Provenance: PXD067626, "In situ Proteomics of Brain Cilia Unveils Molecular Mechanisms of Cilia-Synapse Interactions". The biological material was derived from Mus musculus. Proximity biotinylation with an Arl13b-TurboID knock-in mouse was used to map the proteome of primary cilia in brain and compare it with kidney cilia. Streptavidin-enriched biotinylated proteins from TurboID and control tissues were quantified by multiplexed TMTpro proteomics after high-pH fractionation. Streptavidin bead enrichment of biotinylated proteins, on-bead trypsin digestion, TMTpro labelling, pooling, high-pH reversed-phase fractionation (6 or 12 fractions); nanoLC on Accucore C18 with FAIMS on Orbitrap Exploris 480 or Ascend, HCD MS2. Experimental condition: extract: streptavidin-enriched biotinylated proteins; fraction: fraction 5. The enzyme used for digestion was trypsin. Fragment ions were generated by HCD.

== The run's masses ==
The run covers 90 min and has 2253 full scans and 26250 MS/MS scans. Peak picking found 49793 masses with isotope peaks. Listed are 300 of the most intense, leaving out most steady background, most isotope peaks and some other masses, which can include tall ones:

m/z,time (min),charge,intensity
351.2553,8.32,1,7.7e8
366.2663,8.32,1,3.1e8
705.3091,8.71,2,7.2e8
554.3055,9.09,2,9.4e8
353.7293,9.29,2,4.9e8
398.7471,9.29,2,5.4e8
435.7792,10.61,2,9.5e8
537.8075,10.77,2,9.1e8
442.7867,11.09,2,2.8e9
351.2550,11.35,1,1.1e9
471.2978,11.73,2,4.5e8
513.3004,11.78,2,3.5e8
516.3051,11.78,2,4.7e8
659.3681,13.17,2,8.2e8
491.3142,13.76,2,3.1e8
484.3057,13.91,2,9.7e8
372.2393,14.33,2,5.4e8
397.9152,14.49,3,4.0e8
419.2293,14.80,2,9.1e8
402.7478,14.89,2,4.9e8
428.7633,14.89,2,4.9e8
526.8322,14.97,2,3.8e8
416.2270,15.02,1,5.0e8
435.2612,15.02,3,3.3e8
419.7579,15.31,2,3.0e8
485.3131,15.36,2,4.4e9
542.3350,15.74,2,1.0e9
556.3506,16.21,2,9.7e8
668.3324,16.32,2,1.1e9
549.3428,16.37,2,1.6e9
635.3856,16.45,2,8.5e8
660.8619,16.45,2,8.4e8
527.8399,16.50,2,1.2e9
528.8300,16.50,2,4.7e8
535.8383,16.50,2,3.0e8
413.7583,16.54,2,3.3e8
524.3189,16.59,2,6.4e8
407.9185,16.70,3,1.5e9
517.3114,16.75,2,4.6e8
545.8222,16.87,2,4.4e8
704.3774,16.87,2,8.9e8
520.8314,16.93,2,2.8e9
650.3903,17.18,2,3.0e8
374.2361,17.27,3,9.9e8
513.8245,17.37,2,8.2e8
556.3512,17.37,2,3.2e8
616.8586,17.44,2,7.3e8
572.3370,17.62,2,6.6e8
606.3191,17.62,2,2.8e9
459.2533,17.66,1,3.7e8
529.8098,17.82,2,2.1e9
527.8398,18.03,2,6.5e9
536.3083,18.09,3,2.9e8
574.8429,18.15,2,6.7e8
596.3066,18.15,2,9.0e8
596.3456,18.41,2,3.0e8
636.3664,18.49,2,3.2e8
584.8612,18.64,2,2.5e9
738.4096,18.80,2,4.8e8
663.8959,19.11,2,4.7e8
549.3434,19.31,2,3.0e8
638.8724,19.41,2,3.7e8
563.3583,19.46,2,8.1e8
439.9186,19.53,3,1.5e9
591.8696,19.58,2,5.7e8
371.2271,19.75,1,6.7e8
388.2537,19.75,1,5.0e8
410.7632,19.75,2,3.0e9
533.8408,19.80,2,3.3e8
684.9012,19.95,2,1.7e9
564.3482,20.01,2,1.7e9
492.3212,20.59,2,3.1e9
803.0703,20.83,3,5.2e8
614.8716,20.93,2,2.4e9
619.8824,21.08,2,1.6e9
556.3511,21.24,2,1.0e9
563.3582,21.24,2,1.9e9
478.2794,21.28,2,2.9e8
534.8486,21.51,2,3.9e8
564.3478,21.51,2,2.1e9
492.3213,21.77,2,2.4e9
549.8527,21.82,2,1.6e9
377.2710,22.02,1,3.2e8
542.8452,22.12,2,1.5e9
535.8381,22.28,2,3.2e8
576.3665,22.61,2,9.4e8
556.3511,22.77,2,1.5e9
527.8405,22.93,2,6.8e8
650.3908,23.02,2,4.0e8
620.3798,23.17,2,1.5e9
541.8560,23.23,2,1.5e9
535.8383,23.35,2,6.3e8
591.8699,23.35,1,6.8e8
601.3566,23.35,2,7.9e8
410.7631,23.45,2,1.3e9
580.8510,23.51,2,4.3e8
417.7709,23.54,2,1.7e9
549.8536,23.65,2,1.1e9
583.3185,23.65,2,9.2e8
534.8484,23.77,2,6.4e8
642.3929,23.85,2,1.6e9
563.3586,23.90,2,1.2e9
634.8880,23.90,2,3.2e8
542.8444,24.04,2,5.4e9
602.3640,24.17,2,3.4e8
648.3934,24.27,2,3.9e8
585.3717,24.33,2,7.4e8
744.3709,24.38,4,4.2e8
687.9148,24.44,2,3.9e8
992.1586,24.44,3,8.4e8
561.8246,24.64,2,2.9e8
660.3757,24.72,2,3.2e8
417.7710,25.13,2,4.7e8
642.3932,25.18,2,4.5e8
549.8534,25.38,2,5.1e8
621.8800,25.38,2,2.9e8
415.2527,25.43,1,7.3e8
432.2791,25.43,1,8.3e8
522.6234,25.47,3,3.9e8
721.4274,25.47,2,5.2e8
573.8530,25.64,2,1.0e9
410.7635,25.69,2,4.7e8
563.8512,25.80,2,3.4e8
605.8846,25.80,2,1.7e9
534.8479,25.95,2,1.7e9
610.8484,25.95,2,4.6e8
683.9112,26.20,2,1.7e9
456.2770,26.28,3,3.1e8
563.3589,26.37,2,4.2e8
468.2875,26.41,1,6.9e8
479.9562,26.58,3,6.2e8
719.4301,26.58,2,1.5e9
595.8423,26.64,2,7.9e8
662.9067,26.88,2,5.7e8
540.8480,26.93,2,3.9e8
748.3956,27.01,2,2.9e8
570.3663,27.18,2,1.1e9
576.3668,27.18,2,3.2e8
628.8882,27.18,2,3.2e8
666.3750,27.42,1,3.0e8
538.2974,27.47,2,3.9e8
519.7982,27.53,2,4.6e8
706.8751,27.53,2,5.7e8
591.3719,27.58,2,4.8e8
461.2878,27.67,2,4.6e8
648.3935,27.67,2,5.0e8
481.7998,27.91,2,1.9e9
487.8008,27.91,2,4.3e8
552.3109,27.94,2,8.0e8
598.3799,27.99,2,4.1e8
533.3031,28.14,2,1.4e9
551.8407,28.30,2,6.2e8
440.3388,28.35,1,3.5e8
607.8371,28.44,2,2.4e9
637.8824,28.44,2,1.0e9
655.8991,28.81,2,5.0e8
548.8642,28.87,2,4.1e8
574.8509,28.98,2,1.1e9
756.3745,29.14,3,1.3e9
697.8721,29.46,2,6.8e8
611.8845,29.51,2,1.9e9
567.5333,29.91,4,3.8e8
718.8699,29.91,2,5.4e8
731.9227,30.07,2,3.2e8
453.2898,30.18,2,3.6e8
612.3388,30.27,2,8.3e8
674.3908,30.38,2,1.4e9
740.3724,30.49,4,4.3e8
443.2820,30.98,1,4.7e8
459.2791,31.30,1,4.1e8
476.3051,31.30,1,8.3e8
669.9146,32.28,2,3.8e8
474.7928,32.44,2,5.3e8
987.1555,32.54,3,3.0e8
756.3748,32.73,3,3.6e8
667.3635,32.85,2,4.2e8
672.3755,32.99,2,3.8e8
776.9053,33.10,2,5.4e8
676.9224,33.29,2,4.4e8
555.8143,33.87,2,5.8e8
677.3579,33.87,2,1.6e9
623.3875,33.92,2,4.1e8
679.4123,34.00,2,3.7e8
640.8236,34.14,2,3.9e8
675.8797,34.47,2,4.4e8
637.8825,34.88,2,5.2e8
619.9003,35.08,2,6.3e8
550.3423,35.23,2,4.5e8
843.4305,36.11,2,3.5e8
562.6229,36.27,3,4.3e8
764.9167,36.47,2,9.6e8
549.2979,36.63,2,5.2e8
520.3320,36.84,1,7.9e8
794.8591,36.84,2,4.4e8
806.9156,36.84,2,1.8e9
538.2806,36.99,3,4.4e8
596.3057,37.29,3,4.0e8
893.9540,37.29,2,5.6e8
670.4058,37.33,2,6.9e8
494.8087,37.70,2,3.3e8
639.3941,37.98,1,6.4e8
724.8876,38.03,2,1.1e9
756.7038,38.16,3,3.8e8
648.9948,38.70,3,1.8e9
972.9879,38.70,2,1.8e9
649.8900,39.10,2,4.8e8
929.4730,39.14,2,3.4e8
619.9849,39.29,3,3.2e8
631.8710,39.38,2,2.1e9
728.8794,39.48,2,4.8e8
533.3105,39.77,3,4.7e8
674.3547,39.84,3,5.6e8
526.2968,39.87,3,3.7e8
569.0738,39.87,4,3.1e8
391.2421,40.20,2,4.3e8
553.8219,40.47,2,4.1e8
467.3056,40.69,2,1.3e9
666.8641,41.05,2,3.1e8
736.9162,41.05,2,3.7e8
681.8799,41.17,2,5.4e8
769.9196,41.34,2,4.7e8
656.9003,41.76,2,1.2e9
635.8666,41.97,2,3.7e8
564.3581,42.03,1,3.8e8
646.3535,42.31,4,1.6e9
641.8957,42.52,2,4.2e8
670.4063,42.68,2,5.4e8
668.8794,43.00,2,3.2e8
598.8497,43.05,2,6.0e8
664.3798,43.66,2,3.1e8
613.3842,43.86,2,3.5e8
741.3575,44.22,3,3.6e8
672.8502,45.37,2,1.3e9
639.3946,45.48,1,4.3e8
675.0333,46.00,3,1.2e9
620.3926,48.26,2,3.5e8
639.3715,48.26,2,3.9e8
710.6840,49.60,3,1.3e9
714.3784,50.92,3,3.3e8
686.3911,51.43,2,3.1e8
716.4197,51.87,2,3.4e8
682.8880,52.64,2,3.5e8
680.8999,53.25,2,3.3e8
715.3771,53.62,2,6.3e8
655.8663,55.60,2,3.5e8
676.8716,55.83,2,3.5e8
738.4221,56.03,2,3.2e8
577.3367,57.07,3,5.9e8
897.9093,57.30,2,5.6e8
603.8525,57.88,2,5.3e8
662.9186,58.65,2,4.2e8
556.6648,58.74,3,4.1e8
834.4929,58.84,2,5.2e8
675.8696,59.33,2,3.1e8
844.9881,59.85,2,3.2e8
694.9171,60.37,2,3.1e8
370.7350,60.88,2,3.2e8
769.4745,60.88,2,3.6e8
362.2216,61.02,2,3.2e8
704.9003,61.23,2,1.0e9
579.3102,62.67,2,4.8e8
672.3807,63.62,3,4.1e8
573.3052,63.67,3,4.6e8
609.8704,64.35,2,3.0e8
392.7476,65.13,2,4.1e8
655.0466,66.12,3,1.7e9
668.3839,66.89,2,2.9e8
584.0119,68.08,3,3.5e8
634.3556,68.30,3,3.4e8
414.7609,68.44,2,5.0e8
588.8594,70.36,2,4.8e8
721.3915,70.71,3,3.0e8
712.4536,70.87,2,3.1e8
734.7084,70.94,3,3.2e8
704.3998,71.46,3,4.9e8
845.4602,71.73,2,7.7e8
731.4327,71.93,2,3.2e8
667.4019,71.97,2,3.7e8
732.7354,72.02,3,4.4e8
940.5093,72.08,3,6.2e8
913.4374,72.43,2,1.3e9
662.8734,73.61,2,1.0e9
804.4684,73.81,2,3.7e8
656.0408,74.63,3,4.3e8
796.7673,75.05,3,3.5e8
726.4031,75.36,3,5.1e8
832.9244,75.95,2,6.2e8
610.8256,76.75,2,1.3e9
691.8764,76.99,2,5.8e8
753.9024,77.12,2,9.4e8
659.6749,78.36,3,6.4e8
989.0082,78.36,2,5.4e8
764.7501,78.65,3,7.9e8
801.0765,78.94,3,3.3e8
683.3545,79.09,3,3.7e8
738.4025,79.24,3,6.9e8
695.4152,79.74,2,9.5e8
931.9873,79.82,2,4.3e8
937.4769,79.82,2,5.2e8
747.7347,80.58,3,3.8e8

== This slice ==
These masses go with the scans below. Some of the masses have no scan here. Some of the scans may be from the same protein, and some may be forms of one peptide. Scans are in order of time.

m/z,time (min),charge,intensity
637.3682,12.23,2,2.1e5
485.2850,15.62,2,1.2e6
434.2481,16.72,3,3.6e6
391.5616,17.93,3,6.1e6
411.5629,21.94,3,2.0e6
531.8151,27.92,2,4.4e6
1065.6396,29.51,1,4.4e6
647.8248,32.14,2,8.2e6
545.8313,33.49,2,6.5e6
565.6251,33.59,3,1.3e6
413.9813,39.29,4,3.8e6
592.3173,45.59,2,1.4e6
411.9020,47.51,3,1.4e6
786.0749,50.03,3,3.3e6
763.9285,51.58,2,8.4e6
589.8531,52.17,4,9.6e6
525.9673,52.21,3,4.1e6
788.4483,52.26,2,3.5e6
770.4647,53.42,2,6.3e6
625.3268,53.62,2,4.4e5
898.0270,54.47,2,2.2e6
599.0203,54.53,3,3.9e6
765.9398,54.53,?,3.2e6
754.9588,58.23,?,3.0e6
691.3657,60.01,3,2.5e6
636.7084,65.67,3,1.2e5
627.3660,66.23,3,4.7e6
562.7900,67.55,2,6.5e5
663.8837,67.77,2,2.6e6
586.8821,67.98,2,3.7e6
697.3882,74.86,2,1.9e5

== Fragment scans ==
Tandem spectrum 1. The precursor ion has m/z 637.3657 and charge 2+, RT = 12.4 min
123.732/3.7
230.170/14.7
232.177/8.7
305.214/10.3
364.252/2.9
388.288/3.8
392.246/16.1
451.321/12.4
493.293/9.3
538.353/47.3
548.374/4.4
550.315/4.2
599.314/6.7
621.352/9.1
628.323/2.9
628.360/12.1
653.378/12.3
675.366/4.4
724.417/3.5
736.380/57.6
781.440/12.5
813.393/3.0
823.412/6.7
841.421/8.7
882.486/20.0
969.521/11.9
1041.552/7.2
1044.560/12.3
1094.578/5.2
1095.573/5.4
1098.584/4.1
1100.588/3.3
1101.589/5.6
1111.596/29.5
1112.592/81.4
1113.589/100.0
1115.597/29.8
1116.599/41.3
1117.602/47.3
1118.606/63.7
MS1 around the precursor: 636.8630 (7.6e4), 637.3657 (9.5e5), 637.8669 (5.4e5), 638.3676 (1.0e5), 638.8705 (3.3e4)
Potential peptides:
* [TMTpro]-STGADSK[TMTpro] (prob. 0.99)
Source protein: BOS complex subunit NOMO1 (Nomo1, Q6GQT9)
Assignments: cleaved tag (305.214); a1 (364.252); b1 (392.246); y1 (451.321); b2 (493.293); y2 (538.353); b3 (550.315); b4 (621.352); parent-H2O++ (628.360); y3 (653.378); y4 (724.417); b5 (736.380); y5 (781.440); b6 (823.412); y6 (882.486)

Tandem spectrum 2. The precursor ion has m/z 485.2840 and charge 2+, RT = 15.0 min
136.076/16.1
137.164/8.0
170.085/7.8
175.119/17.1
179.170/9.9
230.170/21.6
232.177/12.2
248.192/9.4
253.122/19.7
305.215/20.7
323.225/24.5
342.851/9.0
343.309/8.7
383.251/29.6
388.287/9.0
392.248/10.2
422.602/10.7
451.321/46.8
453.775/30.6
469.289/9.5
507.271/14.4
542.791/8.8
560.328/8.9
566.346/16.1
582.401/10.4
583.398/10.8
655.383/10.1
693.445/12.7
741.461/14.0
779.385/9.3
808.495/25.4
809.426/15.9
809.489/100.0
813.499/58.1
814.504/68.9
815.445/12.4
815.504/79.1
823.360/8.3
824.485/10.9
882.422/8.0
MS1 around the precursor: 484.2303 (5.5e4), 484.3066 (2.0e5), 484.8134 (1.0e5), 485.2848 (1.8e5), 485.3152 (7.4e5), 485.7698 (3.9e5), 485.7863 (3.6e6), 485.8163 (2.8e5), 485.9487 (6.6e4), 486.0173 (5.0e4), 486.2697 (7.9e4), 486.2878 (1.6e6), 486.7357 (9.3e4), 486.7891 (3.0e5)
Potential peptides: not identified

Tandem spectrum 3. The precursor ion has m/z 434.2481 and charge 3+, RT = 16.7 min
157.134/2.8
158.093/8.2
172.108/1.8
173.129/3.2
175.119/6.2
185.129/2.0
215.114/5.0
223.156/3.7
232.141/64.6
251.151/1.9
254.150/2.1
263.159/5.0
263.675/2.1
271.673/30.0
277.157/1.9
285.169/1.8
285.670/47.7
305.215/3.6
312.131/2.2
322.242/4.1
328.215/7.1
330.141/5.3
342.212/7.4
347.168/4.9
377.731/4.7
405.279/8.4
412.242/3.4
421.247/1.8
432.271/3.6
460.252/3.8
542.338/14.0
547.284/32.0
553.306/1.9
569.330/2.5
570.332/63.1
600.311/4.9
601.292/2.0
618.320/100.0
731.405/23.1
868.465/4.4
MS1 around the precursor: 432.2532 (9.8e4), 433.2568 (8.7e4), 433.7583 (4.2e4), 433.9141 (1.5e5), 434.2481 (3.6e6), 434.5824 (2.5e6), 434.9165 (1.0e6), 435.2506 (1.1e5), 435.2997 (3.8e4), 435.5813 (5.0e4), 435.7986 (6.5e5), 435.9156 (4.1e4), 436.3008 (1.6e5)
Potential peptides:
* [TMTpro]-QHIASIDGR (prob. 0.99)
Source protein: Mitochondrial carrier homolog 2 (Mtch2, Q791V5)
Assignments: IA-CO internal (157.134); y1-NH3 (158.093); y1 (175.119); IA internal (185.129); y2-NH3 (215.114); HI-CO internal (223.156); y2 (232.141); HI internal (251.151); b2-NH3++ (277.157); b2++ (285.670); cleaved tag (305.215); y3-NH3 (330.141); b3++ (342.212); y3 (347.168); b4++ (377.731); a1 (405.279); b5-H2O++ (412.242); b5++ (421.247); y4 (460.252); a2 (542.338); y5 (547.284); b2-NH3 (553.306); b2 (570.332); y6-H2O (600.311); y6-NH3 (601.292); y6 (618.320); y7 (731.405); y8 (868.465)

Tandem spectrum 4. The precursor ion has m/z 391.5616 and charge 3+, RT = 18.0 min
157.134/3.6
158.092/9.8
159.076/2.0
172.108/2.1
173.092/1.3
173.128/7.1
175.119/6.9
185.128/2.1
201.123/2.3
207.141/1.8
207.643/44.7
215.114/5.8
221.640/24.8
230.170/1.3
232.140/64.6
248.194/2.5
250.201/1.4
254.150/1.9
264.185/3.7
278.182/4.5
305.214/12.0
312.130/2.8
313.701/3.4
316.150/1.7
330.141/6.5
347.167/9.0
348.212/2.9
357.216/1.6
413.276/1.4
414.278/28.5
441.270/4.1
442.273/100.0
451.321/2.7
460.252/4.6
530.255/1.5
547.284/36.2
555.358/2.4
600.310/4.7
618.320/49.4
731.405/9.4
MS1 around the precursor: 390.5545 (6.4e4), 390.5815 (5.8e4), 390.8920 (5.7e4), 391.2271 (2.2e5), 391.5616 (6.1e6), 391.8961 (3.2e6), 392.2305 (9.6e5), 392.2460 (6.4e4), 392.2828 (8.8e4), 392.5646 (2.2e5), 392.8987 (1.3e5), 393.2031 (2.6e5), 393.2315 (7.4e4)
Against scan 3, this peptide measures about 128.06 Da lighter. Shared peaks include scan 3's y1, y2, y3, y4, y5, y6 and y7. Shifted by that mass, divided by the ion's charge: that scan's b2 to 442.273 (b1 here), b2++ to 221.640 (b1++ here), b3++ to 278.182 (b2++ here), b4++ to 313.701 (b3++ here), b5++ to 357.216 (b4++ here).
Potential peptides:
* [TMTpro]-HIASIDGR (prob. 0.99)
Source protein: Mitochondrial carrier homolog 2 (Mtch2, Q791V5)
Assignments: IA-CO internal (157.134); y1-NH3 (158.092); AS internal (159.076); SI-CO internal (173.128); y1 (175.119); IA internal (185.128); SI internal (201.123); y2-NH3 (215.114); b1++ (221.640); y2 (232.140); b2++ (278.182); cleaved tag (305.214); b3++ (313.701); SID internal (316.150); y3-NH3 (330.141); y3 (347.167); b4-H2O++ (348.212); b4++ (357.216); a1 (414.278); b1 (442.273); y4 (460.252); y5-NH3 (530.255); y5 (547.284); b2 (555.358); y6-H2O (600.310); y6 (618.320); y7 (731.405)

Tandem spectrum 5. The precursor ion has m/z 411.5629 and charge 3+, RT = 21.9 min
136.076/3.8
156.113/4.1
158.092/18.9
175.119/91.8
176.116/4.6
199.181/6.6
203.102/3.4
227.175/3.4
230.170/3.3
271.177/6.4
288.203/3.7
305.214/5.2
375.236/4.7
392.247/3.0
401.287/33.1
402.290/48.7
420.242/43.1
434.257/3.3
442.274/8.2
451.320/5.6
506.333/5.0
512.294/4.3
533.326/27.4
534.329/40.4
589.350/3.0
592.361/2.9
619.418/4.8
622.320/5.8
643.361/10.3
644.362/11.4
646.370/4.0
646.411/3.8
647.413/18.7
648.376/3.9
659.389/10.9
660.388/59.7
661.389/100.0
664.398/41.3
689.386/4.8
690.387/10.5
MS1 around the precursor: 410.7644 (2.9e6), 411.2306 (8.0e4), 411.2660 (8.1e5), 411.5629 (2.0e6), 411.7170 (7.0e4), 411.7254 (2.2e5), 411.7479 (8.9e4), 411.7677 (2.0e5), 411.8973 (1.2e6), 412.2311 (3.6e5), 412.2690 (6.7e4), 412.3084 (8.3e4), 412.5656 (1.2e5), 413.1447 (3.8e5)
Potential peptides:
* [TMTpro]-EMGVHISR (prob. 0.50)
Source protein: Arf-GAP with SH3 domain, ANK repeat and PH domain-containing protein 1 (Asap1, Q9QWY8), if the peptide is right
Assignments: y1-NH3 (158.092); y1 (175.119); cleaved tag (305.214); y3 (375.236); b1 (434.257); y4 (512.294); b3 (622.320)

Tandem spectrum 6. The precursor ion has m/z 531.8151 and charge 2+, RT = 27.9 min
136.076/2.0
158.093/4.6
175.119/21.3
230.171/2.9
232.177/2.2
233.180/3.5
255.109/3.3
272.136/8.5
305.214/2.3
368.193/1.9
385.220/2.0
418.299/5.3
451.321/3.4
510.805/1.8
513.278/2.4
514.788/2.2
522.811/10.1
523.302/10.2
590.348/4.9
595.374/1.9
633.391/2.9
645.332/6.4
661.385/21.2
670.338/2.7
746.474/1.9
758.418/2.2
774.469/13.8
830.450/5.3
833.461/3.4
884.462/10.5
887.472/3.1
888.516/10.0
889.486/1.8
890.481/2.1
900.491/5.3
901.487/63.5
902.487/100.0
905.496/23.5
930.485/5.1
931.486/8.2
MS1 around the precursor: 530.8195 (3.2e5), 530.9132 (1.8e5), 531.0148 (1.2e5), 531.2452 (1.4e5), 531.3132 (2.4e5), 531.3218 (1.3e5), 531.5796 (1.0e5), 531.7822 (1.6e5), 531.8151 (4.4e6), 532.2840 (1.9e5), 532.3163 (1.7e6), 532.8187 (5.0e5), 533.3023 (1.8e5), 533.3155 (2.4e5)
Potential peptides:
* [TMTpro]-LDGALNR (prob. 0.90)
Source protein: Phosphorylase b kinase regulatory subunit alpha, skeletal muscle isoform (Phka1, P18826) (or a close relative)
Assignments: y1-NH3 (158.093); y1 (175.119); y2-NH3 (272.136); cleaved tag (305.214); y3-NH3 (385.220); b1 (418.299); y5-NH3 (513.278); parent-H2O++ (522.811); parent-NH3++ (523.302); b3 (590.348); a4 (633.391); y6 (645.332); b4 (661.385); a5 (746.474); b5 (774.469); b6 (888.516)

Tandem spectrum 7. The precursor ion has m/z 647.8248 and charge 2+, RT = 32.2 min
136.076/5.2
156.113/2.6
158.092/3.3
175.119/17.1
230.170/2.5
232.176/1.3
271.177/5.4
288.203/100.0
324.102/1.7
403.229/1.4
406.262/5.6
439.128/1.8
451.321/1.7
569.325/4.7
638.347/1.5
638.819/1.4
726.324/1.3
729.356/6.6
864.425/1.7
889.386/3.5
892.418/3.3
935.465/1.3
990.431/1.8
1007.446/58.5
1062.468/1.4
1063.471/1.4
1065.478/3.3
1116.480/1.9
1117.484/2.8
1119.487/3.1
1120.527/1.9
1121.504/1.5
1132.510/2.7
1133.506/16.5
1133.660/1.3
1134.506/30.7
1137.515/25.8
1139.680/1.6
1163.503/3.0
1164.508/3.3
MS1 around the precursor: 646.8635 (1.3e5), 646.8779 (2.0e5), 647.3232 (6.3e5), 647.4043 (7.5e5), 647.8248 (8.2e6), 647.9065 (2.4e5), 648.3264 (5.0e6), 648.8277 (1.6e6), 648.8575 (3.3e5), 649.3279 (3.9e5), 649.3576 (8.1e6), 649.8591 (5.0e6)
Potential peptides:
* [TMTpro]-TYC[Carbamidomethyl]YDLR (prob. 0.99)
Source protein: Mitochondrial carrier homolog 2 (Mtch2, Q791V5)
Assignments: immonium Y (136.076); y1-NH3 (158.092); y1 (175.119); y2-NH3 (271.177); y2 (288.203); YC[Carbamidomethyl] internal (324.102); y3 (403.229); b1 (406.262); C[Carbamidomethyl]YD internal (439.128); b2 (569.325); parent-H2O++ (638.819); y5 (726.324); b3 (729.356); a4 (864.425); y6 (889.386); b4 (892.418); b5 (1007.446); b6 (1120.527)

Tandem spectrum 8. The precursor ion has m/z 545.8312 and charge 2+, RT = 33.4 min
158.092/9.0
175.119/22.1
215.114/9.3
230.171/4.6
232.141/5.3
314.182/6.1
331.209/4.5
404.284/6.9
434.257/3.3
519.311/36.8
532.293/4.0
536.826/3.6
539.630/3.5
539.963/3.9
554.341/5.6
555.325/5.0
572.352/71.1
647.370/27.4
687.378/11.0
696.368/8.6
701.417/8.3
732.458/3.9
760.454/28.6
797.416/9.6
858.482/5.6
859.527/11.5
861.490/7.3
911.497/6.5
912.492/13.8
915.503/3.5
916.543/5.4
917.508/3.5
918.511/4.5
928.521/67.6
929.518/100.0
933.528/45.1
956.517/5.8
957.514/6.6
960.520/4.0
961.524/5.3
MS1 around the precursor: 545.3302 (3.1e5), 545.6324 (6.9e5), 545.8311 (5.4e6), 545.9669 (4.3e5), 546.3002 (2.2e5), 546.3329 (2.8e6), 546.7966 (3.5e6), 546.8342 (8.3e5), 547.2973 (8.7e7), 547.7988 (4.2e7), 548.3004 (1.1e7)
Potential peptides:
* [TMTpro]-VDQIVGR (prob. 0.99)
Source protein: a variant or close relative of Potassium voltage-gated channel subfamily KQT member 2 (Kcnq2, Q9Z351)
Assignments: y1-NH3 (158.092); y1 (175.119); y2-NH3 (215.114); y2 (232.141); y3-NH3 (314.182); y3 (331.209); b1 (404.284); b2 (519.311); parent-H2O++ (536.826); y5-NH3 (555.325); y5 (572.352); b3 (647.370); y6 (687.378); a4 (732.458); b4 (760.454); b5 (859.527); b6 (916.543)

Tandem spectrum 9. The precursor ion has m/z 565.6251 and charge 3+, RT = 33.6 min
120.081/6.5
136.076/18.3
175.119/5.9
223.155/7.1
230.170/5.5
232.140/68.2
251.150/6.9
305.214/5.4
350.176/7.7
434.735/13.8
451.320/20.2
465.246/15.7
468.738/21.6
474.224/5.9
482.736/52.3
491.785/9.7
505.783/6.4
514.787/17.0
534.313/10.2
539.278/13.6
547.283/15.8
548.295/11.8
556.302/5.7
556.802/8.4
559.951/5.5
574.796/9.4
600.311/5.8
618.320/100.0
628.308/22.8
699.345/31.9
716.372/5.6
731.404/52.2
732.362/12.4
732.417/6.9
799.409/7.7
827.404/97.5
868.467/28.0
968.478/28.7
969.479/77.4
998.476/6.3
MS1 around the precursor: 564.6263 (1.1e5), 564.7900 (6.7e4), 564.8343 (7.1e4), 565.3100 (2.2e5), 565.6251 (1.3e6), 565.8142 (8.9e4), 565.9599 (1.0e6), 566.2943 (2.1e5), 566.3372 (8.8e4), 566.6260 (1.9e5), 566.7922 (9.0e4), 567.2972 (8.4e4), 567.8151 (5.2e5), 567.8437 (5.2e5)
Compared with scan 3, the neutral mass is about 394.13 Da heavier. Shared peaks include that scan's y1, y2, y5, y6, y7 and y8. Shifted by that mass, divided by the ion's charge: that scan's b2++ to 482.736 (b5++ here), b3++ to 539.278 (b6++ here), b4++ to 574.796 (b7++ here).
Potential peptides:
* [TMTpro]-C[Carbamidomethyl]YAQHIASIDGR (prob. 0.99)
Source protein: Mitochondrial carrier homolog 2 (Mtch2, Q791V5)
Assignments: immonium Y (136.076); y1 (175.119); HI-CO internal (223.155); y2 (232.140); HI internal (251.150); cleaved tag (305.214); y8++ (434.735); b1 (465.246); b5-NH3++ (474.224); b5++ (482.736); b6++ (539.278); y5 (547.283); parent-NH3+++ (559.951); b7++ (574.796); a2 (600.311); y6 (618.320); b2 (628.308); b3 (699.345); y7 (731.404); b10++ (732.362); a4 (799.409); b4 (827.404); y8 (868.467)

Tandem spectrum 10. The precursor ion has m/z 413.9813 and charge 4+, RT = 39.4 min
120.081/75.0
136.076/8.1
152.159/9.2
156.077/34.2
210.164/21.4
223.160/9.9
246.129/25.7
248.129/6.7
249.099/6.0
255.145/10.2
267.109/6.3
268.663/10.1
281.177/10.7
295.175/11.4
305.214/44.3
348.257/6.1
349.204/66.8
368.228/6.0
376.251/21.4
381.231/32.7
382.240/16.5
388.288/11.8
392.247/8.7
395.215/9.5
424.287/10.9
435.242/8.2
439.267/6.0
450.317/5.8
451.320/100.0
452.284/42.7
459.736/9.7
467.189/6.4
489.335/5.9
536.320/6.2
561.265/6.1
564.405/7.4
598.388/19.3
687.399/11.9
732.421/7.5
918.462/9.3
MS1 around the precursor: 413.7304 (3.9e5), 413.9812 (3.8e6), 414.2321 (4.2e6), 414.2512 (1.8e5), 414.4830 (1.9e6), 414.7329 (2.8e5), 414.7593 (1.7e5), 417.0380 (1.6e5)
Potential peptides:
* [TMTpro]-FHAEEHFK[TMTpro] (prob. 0.99)
Source protein: Zinc finger ZZ-type and EF-hand domain-containing protein 1 (Zzef1, Q5SSH7)
Assignments: immonium F (120.081); EH-H2O internal (249.099); EH internal (267.109); b2++ (295.175); cleaved tag (305.214); y3++ (368.228); b4++ (395.215); a1 (424.287); y1 (451.320); b1 (452.284); b5++ (459.736); HAEE internal (467.189); y2 (598.388); b5 (918.462)

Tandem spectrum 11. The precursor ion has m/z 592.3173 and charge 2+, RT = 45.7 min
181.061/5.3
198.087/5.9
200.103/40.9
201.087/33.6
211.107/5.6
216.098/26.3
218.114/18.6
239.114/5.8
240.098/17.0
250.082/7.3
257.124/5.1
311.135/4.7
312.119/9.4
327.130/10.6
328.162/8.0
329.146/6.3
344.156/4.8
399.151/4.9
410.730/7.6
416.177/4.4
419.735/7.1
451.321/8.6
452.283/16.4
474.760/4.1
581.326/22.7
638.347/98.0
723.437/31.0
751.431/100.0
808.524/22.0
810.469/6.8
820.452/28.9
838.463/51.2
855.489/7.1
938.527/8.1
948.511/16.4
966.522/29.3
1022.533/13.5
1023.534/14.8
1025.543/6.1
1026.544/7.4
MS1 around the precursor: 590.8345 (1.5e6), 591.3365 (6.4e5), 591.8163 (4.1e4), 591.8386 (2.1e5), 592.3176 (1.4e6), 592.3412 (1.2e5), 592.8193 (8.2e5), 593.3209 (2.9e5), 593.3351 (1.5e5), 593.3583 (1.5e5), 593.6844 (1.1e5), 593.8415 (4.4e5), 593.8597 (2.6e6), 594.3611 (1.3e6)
Potential peptides:
* [TMTpro]-FEGLSQQA (prob. 0.99)
Source protein: Arf-GAP with SH3 domain, ANK repeat and PH domain-containing protein 1 (Asap1, Q9QWY8)
Assignments: SQ-H2O internal (198.087); y2-H2O (200.103); y2-NH3 (201.087); SQ internal (216.098); y2 (218.114); QQ internal (257.124); y3-H2O (328.162); y3-NH3 (329.146); SQQ internal (344.156); y4-NH3 (416.177); b1 (452.283); b2 (581.326); b3 (638.347); a4 (723.437); b4 (751.431); a5 (810.469); b5-H2O (820.452); b5 (838.463); a6 (938.527); b6-H2O (948.511); b6 (966.522)

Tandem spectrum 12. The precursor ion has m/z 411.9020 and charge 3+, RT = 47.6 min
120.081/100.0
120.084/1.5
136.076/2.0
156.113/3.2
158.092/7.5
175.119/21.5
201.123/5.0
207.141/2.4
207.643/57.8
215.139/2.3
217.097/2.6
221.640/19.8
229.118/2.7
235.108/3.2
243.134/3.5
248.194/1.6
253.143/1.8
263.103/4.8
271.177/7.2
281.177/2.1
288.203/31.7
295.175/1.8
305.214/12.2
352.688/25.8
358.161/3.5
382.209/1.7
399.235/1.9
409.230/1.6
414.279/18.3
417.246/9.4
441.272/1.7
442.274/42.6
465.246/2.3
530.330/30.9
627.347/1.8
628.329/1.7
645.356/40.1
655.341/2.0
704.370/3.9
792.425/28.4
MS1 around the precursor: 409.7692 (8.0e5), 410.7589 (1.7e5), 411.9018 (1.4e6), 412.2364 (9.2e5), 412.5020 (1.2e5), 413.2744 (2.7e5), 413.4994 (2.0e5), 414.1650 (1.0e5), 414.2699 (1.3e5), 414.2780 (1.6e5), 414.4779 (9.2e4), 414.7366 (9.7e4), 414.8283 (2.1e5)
Potential peptides:
* [TMTpro]-HFDLELR (prob. 0.99)
Source protein: Pre-mRNA-processing-splicing factor 8 (Prpf8, Q99PV0)
Assignments: immonium F (120.081); y1-NH3 (158.092); y1 (175.119); DL-CO internal (201.123); LE-CO internal (215.139); b1++ (221.640); DL internal (229.118); FD-CO internal (235.108); LE internal (243.134); FD internal (263.103); y2-NH3 (271.177); y2 (288.203); b2++ (295.175); cleaved tag (305.214); b3++ (352.688); DLE internal (358.161); y3-H2O (399.235); b4++ (409.230); a1 (414.279); y3 (417.246); b1 (442.274); y4 (530.330); y5-H2O (627.347); y5-NH3 (628.329); y5 (645.356); b3 (704.370); y6 (792.425)

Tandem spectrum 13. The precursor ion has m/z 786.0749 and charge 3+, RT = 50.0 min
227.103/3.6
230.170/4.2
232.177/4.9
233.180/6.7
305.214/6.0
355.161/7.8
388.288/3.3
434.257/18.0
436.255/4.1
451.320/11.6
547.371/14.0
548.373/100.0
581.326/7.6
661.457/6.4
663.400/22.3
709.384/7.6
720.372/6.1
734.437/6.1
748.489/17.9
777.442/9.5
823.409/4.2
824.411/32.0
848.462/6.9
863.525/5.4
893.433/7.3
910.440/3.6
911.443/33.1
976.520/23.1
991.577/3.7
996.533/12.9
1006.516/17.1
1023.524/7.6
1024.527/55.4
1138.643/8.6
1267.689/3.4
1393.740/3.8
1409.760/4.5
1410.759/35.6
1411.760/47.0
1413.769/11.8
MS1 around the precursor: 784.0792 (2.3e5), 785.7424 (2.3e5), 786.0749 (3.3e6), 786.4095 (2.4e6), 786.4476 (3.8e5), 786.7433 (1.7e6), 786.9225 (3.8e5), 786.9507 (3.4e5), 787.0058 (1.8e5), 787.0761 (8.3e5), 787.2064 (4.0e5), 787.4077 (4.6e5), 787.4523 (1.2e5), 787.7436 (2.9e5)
Potential peptides:
* [TMTpro]-MLNNAQPEQYEAPDK[TMTpro] (prob. 0.80)
* [TMTpro]-MLNNAQPEQYEADPK[TMTpro] (prob. 0.05)
The peaks leave doubt about the order of one residue pair.
Source protein: Transportin-1 (Tnpo1, Q8BFY9), if the peptide is right
Assignments, assuming the first: cleaved tag (305.214); b1 (436.255); y1 (451.320); y3 (663.400); y4 (734.437); b5 (848.462); b6 (976.520)

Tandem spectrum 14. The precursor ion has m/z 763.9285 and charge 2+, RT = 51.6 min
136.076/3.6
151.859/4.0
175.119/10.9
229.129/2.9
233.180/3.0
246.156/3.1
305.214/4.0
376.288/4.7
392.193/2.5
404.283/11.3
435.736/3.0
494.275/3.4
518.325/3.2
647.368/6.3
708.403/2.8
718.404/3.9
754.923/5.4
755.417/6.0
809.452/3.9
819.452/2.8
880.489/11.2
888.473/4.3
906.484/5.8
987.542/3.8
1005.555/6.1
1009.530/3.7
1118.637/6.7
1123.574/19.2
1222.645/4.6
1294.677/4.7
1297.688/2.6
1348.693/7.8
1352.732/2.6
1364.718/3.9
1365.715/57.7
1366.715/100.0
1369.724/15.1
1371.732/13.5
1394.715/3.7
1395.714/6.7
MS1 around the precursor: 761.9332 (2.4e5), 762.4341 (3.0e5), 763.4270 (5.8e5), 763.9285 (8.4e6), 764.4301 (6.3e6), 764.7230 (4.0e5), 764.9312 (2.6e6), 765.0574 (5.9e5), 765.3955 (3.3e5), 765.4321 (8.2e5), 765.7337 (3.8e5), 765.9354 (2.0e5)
Potential peptides:
* [TMTpro]-VNEATSVLYAR (prob. 0.99)
Source protein: Zinc finger ZZ-type and EF-hand domain-containing protein 1 (Zzef1, Q5SSH7)
Assignments: immonium Y (136.076); y1 (175.119); y2-NH3 (229.129); y2 (246.156); cleaved tag (305.214); a1 (376.288); y3-NH3 (392.193); b1 (404.283); b2 (518.325); b3 (647.368); y6 (708.403); b4 (718.404); parent-H2O++ (754.923); parent-NH3++ (755.417); y7 (809.452); b5 (819.452); y8 (880.489); b6-H2O (888.473); b6 (906.484); b7-H2O (987.542); b7 (1005.555); y9 (1009.530); b8 (1118.637); y10 (1123.574); b10 (1352.732)

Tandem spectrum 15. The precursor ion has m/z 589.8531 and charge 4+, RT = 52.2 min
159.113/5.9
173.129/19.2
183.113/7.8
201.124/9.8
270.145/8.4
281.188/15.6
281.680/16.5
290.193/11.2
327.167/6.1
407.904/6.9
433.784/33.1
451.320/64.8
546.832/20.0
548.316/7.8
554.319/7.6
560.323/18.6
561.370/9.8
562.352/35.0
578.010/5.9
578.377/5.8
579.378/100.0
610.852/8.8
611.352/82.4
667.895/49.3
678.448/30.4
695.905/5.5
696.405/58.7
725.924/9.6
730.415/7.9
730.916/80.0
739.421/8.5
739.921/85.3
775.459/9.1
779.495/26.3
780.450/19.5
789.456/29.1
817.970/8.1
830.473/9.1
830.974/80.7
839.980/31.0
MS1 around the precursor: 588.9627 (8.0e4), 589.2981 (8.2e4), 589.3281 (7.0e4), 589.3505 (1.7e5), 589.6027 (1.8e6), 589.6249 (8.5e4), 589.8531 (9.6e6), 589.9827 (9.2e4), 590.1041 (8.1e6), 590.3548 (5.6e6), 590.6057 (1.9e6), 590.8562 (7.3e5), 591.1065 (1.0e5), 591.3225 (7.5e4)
Potential peptides:
* [TMTpro]-EK[TMTpro]PEELGSVTVQK[TMTpro] (prob. 0.99)
Source protein: Mitochondrial carrier homolog 2 (Mtch2, Q791V5)
Assignments: VT-CO internal (173.129); VT-H2O internal (183.113); VT internal (201.124); y2-NH3++ (281.680); y2++ (290.193); b2++ (433.784); y1 (451.320); b4++ (546.832); y2-H2O (561.370); y2-NH3 (562.352); y2 (579.378); b5++ (611.352); b6++ (667.895); y3 (678.448); b7++ (696.405); b8-H2O++ (730.916); b8++ (739.921); y4 (779.495); b9-H2O++ (780.450); b9++ (789.456); b10-H2O++ (830.974); b10++ (839.980)

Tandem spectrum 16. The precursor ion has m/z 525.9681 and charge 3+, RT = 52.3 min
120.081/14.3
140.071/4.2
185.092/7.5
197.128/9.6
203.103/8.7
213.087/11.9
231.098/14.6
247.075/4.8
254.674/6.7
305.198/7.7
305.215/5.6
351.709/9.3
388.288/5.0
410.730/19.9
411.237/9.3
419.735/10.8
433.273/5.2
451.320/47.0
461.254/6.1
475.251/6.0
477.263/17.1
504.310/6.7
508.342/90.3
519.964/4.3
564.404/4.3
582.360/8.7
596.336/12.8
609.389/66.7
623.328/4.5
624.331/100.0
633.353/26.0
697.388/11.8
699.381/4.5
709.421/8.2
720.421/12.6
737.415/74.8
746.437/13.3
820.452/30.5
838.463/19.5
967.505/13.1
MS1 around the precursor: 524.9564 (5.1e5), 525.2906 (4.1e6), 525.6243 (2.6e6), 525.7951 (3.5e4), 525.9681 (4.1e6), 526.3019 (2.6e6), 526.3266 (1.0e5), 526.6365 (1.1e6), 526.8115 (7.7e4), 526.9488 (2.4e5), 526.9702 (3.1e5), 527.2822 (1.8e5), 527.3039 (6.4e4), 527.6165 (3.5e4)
Potential peptides:
* [TMTpro]-DGFLTETGK[TMTpro] (prob. 0.99)
Source protein: Zinc finger ZZ-type and EF-hand domain-containing protein 1 (Zzef1, Q5SSH7)
Assignments: immonium F (120.081); TE-CO internal (203.103); TE-H2O internal (213.087); TE internal (231.098); y2++ (254.674); y3++ (305.198); cleaved tag (305.215); y5-H2O++ (411.237); y1 (451.320); b2 (477.263); y2 (508.342); parent-H2O+++ (519.964); a3 (596.336); y3 (609.389); b3 (624.331); a4 (709.421); y4-H2O (720.421); b4 (737.415); b5-H2O (820.452); b5 (838.463); b6 (967.505)

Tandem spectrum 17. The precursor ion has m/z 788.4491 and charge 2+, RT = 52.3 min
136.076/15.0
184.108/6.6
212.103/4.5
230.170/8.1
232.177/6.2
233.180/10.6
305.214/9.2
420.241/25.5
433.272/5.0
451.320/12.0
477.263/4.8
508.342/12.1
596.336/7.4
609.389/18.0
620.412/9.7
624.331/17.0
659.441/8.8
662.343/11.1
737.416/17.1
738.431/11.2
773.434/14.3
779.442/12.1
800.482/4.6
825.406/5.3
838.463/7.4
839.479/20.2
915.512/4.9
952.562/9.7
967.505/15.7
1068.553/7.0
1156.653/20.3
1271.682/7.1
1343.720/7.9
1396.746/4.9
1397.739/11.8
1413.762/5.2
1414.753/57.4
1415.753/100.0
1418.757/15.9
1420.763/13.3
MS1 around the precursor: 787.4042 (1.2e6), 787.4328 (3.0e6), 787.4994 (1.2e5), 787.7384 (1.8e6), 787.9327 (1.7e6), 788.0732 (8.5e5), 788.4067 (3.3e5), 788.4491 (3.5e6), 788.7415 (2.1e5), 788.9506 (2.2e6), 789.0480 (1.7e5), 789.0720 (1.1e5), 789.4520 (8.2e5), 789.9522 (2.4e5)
The same neutral mass as scan 16, in a different charge state and at about the same time. The peaks in common include scan 16's b2, b3, b4, b5, b6, y1, y2 and y3.
Potential peptides:
* [TMTpro]-DGFLTETGK[TMTpro] (prob. 0.99)
Source protein: Zinc finger ZZ-type and EF-hand domain-containing protein 1 (Zzef1, Q5SSH7)
Assignments: cleaved tag (305.214); b1 (420.241); y1 (451.320); b2 (477.263); y2 (508.342); a3 (596.336); y3 (609.389); b3 (624.331); b4 (737.416); y4 (738.431); parent-H2O++ (779.442); b5 (838.463); y5 (839.479); y6 (952.562); b6 (967.505); b7 (1068.553); y8 (1156.653)

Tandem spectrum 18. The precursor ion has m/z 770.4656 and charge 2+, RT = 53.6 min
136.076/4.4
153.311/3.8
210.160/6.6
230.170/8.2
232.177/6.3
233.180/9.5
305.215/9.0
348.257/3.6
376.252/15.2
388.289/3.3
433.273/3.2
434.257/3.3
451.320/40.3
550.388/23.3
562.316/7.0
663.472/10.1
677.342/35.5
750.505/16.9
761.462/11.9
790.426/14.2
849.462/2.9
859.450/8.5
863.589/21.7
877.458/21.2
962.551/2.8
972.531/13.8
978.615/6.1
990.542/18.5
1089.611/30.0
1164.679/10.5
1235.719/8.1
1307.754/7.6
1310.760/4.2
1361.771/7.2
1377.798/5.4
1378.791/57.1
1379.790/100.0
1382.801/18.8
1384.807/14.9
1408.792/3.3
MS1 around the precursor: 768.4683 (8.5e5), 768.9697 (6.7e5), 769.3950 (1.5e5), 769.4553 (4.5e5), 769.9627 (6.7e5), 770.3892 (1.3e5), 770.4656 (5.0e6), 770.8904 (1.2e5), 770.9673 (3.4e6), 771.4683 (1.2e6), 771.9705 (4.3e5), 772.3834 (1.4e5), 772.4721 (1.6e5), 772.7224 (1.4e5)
Potential peptides:
* [TMTpro]-AGEDLSIVK[TMTpro] (prob. 0.99)
Source protein: Zinc finger ZZ-type and EF-hand domain-containing protein 1 (Zzef1, Q5SSH7)
Assignments: cleaved tag (305.215); a1 (348.257); b1 (376.252); b2 (433.273); y1 (451.320); y2 (550.388); b3 (562.316); y3 (663.472); b4 (677.342); y4 (750.505); parent-H2O++ (761.462); b5 (790.426); a6 (849.462); b6-H2O (859.450); y5 (863.589); b6 (877.458); a7 (962.551); b7-H2O (972.531); y6 (978.615); b7 (990.542); b8 (1089.611); y8 (1164.679)

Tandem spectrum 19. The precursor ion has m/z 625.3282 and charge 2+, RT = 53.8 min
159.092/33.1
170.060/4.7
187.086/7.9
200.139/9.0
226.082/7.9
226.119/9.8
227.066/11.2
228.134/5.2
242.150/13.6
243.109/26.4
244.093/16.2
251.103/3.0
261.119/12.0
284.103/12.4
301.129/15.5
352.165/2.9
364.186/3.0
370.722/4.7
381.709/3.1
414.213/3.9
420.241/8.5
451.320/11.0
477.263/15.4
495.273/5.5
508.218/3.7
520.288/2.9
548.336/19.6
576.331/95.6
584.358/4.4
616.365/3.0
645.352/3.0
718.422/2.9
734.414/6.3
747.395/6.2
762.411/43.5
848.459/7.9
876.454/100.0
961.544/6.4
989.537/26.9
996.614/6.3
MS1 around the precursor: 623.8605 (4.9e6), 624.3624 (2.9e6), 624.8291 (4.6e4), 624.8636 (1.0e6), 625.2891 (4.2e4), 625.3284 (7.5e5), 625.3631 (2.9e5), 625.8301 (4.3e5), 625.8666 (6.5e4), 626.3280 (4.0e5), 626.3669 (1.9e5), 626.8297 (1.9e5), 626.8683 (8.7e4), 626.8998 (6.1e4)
Potential peptides:
* [TMTpro]-DGVWNLQN (prob. 0.99)
Source protein: Pre-mRNA-processing-splicing factor 8 (Prpf8, Q99PV0)
Assignments: immonium W (159.092); NL-CO internal (200.139); NL internal (228.134); LQ internal (242.150); y2-H2O (243.109); y2-NH3 (244.093); y2 (261.119); WN internal (301.129); WNL internal (414.213); b1 (420.241); b2 (477.263); a3 (548.336); b3 (576.331); a4 (734.414); b4 (762.411); a5 (848.459); b5 (876.454); a6 (961.544); b6 (989.537)

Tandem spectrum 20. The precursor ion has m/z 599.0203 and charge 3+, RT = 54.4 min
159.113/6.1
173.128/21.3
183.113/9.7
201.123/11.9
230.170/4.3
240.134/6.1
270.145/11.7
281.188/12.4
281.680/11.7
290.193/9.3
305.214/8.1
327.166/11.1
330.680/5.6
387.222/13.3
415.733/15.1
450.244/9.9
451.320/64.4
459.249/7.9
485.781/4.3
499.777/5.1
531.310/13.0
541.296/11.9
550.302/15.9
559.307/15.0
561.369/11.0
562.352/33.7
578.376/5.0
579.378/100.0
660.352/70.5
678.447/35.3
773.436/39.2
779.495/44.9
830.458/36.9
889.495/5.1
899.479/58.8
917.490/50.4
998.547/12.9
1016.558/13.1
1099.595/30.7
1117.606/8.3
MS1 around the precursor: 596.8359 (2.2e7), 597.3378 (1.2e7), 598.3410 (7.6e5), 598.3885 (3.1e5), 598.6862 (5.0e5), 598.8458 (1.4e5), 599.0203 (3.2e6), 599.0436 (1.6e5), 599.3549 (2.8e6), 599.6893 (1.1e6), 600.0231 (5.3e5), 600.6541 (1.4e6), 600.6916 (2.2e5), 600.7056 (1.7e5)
Compared with scan 15, this peptide measures about 561.34 Da lighter. Shared peaks include that scan's y1, y2, y2++, y3 and y4.
Potential peptides:
* [TMTpro]-PEELGSVTVQK[TMTpro] (prob. 0.99)
Source protein: Mitochondrial carrier homolog 2 (Mtch2, Q791V5)
Assignments: VT-CO internal (173.128); VT-H2O internal (183.113); VT internal (201.123); y2-NH3++ (281.680); y2++ (290.193); cleaved tag (305.214); SVTV internal (387.222); y1 (451.320); b2 (531.310); y2-H2O (561.369); y2-NH3 (562.352); y2 (579.378); b3 (660.352); y3 (678.447); b4 (773.436); y4 (779.495); b5 (830.458); a6 (889.495); b6-H2O (899.479); b6 (917.490); b7-H2O (998.547); b7 (1016.558); b8-H2O (1099.595); b8 (1117.606)

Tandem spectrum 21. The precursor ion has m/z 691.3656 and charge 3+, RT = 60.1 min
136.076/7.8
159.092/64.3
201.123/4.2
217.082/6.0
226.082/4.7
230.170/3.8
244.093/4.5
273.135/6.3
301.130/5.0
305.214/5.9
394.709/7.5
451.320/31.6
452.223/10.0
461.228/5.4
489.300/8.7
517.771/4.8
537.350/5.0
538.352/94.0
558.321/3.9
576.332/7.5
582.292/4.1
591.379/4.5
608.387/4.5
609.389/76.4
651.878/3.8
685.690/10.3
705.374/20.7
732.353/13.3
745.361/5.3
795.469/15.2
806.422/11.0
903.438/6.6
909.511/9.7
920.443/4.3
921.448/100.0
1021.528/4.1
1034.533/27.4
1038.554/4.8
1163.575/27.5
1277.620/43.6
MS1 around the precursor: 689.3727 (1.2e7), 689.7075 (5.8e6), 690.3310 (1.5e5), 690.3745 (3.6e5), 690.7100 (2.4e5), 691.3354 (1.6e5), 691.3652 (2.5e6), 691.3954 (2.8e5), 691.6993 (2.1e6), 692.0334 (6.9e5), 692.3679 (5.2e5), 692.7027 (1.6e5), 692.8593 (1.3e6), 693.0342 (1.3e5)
Potential peptides:
* [TMTpro]-PSSETDIENWASK[TMTpro] (prob. 0.99)
Source protein: Rho GTPase-activating protein 39 (Arhgap39, P59281)
Assignments: immonium W (159.092); SE internal (217.082); EN-H2O internal (226.082); EN internal (244.093); NW-CO internal (273.135); NW internal (301.130); cleaved tag (305.214); y1 (451.320); b2 (489.300); y2 (538.352); b3-H2O (558.321); b3 (576.332); y3-H2O (591.379); y3 (609.389); parent-NH3+++ (685.690); b4 (705.374); y4 (795.469); b5 (806.422); b6-H2O (903.438); y5 (909.511); b6 (921.448); y6-NH3 (1021.528); b7 (1034.533); y6 (1038.554); b8 (1163.575); b9 (1277.620)

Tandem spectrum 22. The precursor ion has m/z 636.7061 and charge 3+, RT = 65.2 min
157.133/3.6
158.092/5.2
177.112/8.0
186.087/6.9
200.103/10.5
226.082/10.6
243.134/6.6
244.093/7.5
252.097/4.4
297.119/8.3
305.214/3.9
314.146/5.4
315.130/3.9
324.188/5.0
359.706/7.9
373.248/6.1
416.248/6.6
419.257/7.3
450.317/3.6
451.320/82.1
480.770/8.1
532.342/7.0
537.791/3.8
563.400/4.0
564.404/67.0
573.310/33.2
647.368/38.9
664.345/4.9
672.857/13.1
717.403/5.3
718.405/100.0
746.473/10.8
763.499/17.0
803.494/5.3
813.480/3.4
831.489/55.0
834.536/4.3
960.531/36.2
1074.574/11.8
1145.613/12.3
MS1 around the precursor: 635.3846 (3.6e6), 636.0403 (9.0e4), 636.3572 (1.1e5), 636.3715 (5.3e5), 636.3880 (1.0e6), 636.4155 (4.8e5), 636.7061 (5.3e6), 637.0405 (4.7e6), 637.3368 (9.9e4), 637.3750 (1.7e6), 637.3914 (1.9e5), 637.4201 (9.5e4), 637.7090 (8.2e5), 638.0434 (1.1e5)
Potential peptides:
* [TMTpro]-NLDALENAQAIK[TMTpro] (prob. 0.99)
Source protein: NLR family member X1 (Nlrx1, Q3TL44)
Assignments: NA-CO internal (158.092); NA internal (186.087); AQ internal (200.103); EN-H2O internal (226.082); LE internal (243.134); EN internal (244.093); ENA-H2O internal (297.119); cleaved tag (305.214); NAQ internal (314.146); ENA internal (315.130); b1 (419.257); y1 (451.320); b2 (532.342); y2 (564.404); b3 (647.368); b4 (718.405); y4-NH3 (746.473); y4 (763.499); a5 (803.494); b5-H2O (813.480); b5 (831.489); y5 (834.536); b6 (960.531); b7 (1074.574); b8 (1145.613)

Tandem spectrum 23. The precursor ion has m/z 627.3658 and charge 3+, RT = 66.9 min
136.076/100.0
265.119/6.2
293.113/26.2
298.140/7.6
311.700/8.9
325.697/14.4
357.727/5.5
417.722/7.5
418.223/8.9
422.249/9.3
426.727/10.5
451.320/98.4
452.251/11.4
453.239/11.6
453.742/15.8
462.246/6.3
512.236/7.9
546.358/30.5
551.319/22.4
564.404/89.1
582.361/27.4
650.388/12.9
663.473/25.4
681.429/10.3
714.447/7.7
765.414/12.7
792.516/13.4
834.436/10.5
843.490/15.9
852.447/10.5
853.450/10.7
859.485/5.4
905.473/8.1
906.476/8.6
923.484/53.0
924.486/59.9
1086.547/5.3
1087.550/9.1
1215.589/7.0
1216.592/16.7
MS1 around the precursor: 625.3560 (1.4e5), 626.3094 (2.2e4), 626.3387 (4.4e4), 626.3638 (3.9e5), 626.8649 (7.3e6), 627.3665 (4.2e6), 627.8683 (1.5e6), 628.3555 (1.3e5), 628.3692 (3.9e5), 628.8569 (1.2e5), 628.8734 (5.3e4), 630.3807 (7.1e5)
Potential peptides:
* [TMTpro]-LQPAEVDAAVMK[TMTpro] (prob. 0.99)
Source protein: Zinc finger ZZ-type and EF-hand domain-containing protein 1 (Zzef1, Q5SSH7)
Assignments: PAE internal (298.140); y1 (451.320); PAEVD internal (512.236); b2 (546.358); y2 (582.361); y3 (681.429); b4 (714.447); b5 (843.490)
Probable co-eluting peptide: [TMTpro]-M[Oxidation]VVDSAYEVIK[TMTpro], charge 3, m/z 626.69; its peaks: b2 (551.319); y2 (564.404); b3 (650.388); y3 (663.473); b4 (765.414); y4 (792.516); b5 (852.447); b6 (923.484); b7 (1086.547); b8 (1215.589)

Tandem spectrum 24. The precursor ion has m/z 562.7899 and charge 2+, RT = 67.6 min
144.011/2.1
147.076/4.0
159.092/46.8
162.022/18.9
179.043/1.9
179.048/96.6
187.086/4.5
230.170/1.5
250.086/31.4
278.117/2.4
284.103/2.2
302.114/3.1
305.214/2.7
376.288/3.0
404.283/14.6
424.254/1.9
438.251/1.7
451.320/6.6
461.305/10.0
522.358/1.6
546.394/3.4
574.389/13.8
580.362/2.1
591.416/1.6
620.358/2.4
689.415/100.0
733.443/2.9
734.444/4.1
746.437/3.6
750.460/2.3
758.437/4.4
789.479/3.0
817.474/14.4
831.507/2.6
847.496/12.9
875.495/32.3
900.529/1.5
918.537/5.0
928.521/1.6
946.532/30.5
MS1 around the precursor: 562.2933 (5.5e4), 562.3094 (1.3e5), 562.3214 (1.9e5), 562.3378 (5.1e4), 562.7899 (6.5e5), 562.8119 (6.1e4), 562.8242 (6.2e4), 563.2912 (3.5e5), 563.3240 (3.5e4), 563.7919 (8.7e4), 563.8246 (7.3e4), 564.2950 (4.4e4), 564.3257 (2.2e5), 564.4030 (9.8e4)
Potential peptides:
* [TMTpro]-VGLDWAC[Carbamidomethyl] (prob. 0.99)
Source protein: Zinc finger ZZ-type and EF-hand domain-containing protein 1 (Zzef1, Q5SSH7)
Assignments: immonium W (159.092); y1 (179.048); y2 (250.086); DW internal (302.114); cleaved tag (305.214); a1 (376.288); b1 (404.283); b2 (461.305); a3 (546.394); b3 (574.389); b4 (689.415); a5 (847.496); b5 (875.495); a6 (918.537); b6-H2O (928.521); b6 (946.532)

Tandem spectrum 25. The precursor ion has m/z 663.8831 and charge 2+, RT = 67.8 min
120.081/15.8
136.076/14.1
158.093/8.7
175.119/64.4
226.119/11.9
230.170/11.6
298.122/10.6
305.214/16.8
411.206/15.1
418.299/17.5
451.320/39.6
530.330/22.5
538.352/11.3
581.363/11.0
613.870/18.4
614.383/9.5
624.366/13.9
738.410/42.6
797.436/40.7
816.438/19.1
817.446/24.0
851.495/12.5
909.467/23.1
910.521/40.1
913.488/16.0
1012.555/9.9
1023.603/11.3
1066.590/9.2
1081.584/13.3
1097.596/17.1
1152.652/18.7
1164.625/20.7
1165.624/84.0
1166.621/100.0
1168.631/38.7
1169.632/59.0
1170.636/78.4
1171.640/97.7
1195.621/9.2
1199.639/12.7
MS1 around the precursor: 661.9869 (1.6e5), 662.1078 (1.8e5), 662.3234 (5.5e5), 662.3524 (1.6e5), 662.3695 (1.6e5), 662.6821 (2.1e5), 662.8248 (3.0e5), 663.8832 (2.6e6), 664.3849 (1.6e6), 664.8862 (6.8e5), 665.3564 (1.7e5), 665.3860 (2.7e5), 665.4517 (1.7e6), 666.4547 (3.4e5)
Potential peptides:
* [TMTpro]-LYSELLER (prob. 0.99)
Source protein: Peptide chain release factor 1, mitochondrial (Mtrf1, Q8K126)
Assignments: immonium Y (136.076); y1-NH3 (158.093); y1 (175.119); cleaved tag (305.214); b1 (418.299); y4 (530.330); b2 (581.363); b4 (797.436); y7 (909.467); b5 (910.521); b6 (1023.603); b7 (1152.652)

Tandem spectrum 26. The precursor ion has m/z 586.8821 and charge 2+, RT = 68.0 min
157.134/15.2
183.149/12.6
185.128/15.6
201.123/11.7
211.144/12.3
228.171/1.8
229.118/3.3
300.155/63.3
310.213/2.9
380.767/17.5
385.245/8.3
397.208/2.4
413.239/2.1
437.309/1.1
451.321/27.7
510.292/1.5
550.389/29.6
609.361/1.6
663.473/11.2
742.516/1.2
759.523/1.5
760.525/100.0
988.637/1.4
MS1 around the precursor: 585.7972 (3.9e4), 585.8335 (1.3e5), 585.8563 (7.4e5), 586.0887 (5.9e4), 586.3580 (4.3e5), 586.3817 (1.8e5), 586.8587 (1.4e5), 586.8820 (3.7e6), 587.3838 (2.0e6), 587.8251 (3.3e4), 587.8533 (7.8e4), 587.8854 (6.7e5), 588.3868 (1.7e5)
Potential peptides:
* ALDIPLVK[TMTpro] (prob. 0.99)
Source protein: Pre-mRNA-processing-splicing factor 8 (Prpf8, Q99PV0)
Assignments: a2 (157.134); IP-CO internal (183.149); b2 (185.128); LD-CO internal (201.123); IP internal (211.144); LD internal (229.118); b3 (300.155); PLV internal (310.213); y4++ (380.767); a4 (385.245); b4 (413.239); y5++ (437.309); y1 (451.321); b5 (510.292); y2 (550.389); y3 (663.473); y4-H2O (742.516); y4 (760.525); y6 (988.637)

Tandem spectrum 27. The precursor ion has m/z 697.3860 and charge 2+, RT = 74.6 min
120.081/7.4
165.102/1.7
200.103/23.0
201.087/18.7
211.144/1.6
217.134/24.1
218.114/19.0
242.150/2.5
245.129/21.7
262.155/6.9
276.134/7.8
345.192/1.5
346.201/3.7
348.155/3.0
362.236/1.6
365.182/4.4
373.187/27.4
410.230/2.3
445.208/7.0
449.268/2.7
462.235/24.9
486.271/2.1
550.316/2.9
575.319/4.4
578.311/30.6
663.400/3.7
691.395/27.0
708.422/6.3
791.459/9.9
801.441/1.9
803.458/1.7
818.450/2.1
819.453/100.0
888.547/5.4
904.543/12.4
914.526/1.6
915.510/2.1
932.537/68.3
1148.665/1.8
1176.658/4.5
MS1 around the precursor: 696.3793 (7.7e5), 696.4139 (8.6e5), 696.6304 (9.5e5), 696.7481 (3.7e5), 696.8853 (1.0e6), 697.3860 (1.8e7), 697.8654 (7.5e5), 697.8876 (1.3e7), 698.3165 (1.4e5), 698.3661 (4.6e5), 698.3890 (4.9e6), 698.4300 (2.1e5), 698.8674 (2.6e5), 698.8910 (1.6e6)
Potential peptides:
* [TMTpro]-GSELQLPFQA (prob. 0.99)
Source protein: Pre-mRNA-processing-splicing factor 8 (Prpf8, Q99PV0)
Assignments: immonium F (120.081); y2-H2O (200.103); y2-NH3 (201.087); LP internal (211.144); PF-CO internal (217.134); y2 (218.114); LQ internal (242.150); PF internal (245.129); FQ internal (276.134); y3-NH3 (348.155); b1 (362.236); y3 (365.182); PFQ internal (373.187); y4-NH3 (445.208); b2 (449.268); y4 (462.235); QLPF internal (486.271); a3 (550.316); y5 (575.319); b3 (578.311); a4 (663.400); b4 (691.395); a5 (791.459); b5-H2O (801.441); b5 (819.453); a6 (904.543); b6-H2O (914.526); b6-NH3 (915.510); b6 (932.537); a8 (1148.665); b8 (1176.658)

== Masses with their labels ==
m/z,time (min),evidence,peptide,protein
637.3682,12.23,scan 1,[TMTpro]-STGADSK[TMTpro],Nomo1
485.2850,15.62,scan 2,unknown,-
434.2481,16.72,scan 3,[TMTpro]-QHIASIDGR,Mtch2
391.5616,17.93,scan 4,[TMTpro]-HIASIDGR,Mtch2
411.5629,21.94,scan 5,[TMTpro]-EMGVHISR (only a guess),"Asap1, if the peptide is right"
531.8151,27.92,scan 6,[TMTpro]-LDGALNR,Phka1 (or a close relative)
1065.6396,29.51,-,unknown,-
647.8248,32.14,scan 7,[TMTpro]-TYC[Carbamidomethyl]YDLR,Mtch2
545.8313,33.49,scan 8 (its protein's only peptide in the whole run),[TMTpro]-VDQIVGR,a variant or close relative of Kcnq2 (rests on one peptide)
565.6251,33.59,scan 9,[TMTpro]-C[Carbamidomethyl]YAQHIASIDGR,Mtch2
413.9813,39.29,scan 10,[TMTpro]-FHAEEHFK[TMTpro],Zzef1
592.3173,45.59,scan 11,[TMTpro]-FEGLSQQA,Asap1
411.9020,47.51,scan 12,[TMTpro]-HFDLELR,Prpf8
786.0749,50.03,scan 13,[TMTpro]-MLNNAQPEQYEAPDK[TMTpro] (uncertain),"Tnpo1, if the peptide is right"
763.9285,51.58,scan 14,[TMTpro]-VNEATSVLYAR,Zzef1
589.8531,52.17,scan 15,[TMTpro]-EK[TMTpro]PEELGSVTVQK[TMTpro],Mtch2
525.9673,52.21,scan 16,[TMTpro]-DGFLTETGK[TMTpro],Zzef1
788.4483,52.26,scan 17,[TMTpro]-DGFLTETGK[TMTpro],Zzef1
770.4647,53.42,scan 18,[TMTpro]-AGEDLSIVK[TMTpro],Zzef1
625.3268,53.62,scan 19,[TMTpro]-DGVWNLQN,Prpf8
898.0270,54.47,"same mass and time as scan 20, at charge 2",[TMTpro]-PEELGSVTVQK[TMTpro],Mtch2
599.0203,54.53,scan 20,[TMTpro]-PEELGSVTVQK[TMTpro],Mtch2
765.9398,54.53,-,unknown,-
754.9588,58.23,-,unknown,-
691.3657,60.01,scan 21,[TMTpro]-PSSETDIENWASK[TMTpro],Arhgap39
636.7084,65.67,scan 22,[TMTpro]-NLDALENAQAIK[TMTpro],Nlrx1
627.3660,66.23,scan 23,[TMTpro]-LQPAEVDAAVMK[TMTpro],Zzef1
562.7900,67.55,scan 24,[TMTpro]-VGLDWAC[Carbamidomethyl],Zzef1
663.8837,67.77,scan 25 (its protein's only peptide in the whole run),[TMTpro]-LYSELLER,Mtrf1 (rests on one peptide)
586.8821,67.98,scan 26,ALDIPLVK[TMTpro],Prpf8
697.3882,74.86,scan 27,[TMTpro]-GSELQLPFQA,Prpf8

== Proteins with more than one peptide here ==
- Scans 3, 4, 7, 9, 15 and 20: 6 peptides of Mitochondrial carrier homolog 2 (Mtch2, Q791V5). These scans cover residues 56-67, 99-111 and 294-300 of its 303 residues.
- Scans 10, 14, 16, 17, 18, 23 and 24: 6 peptides of Zinc finger ZZ-type and EF-hand domain-containing protein 1 (Zzef1, Q5SSH7). These scans cover residues 557-565, 611-618, 2017-2025, 2139-2150, 2160-2166 and 2573-2583 of its 2924 residues.
- Scans 12, 19, 26 and 27: 4 peptides of Pre-mRNA-processing-splicing factor 8 (Prpf8, Q99PV0). These scans cover residues 421-428, 680-686, 1211-1218 and 1886-1895 of its 2335 residues.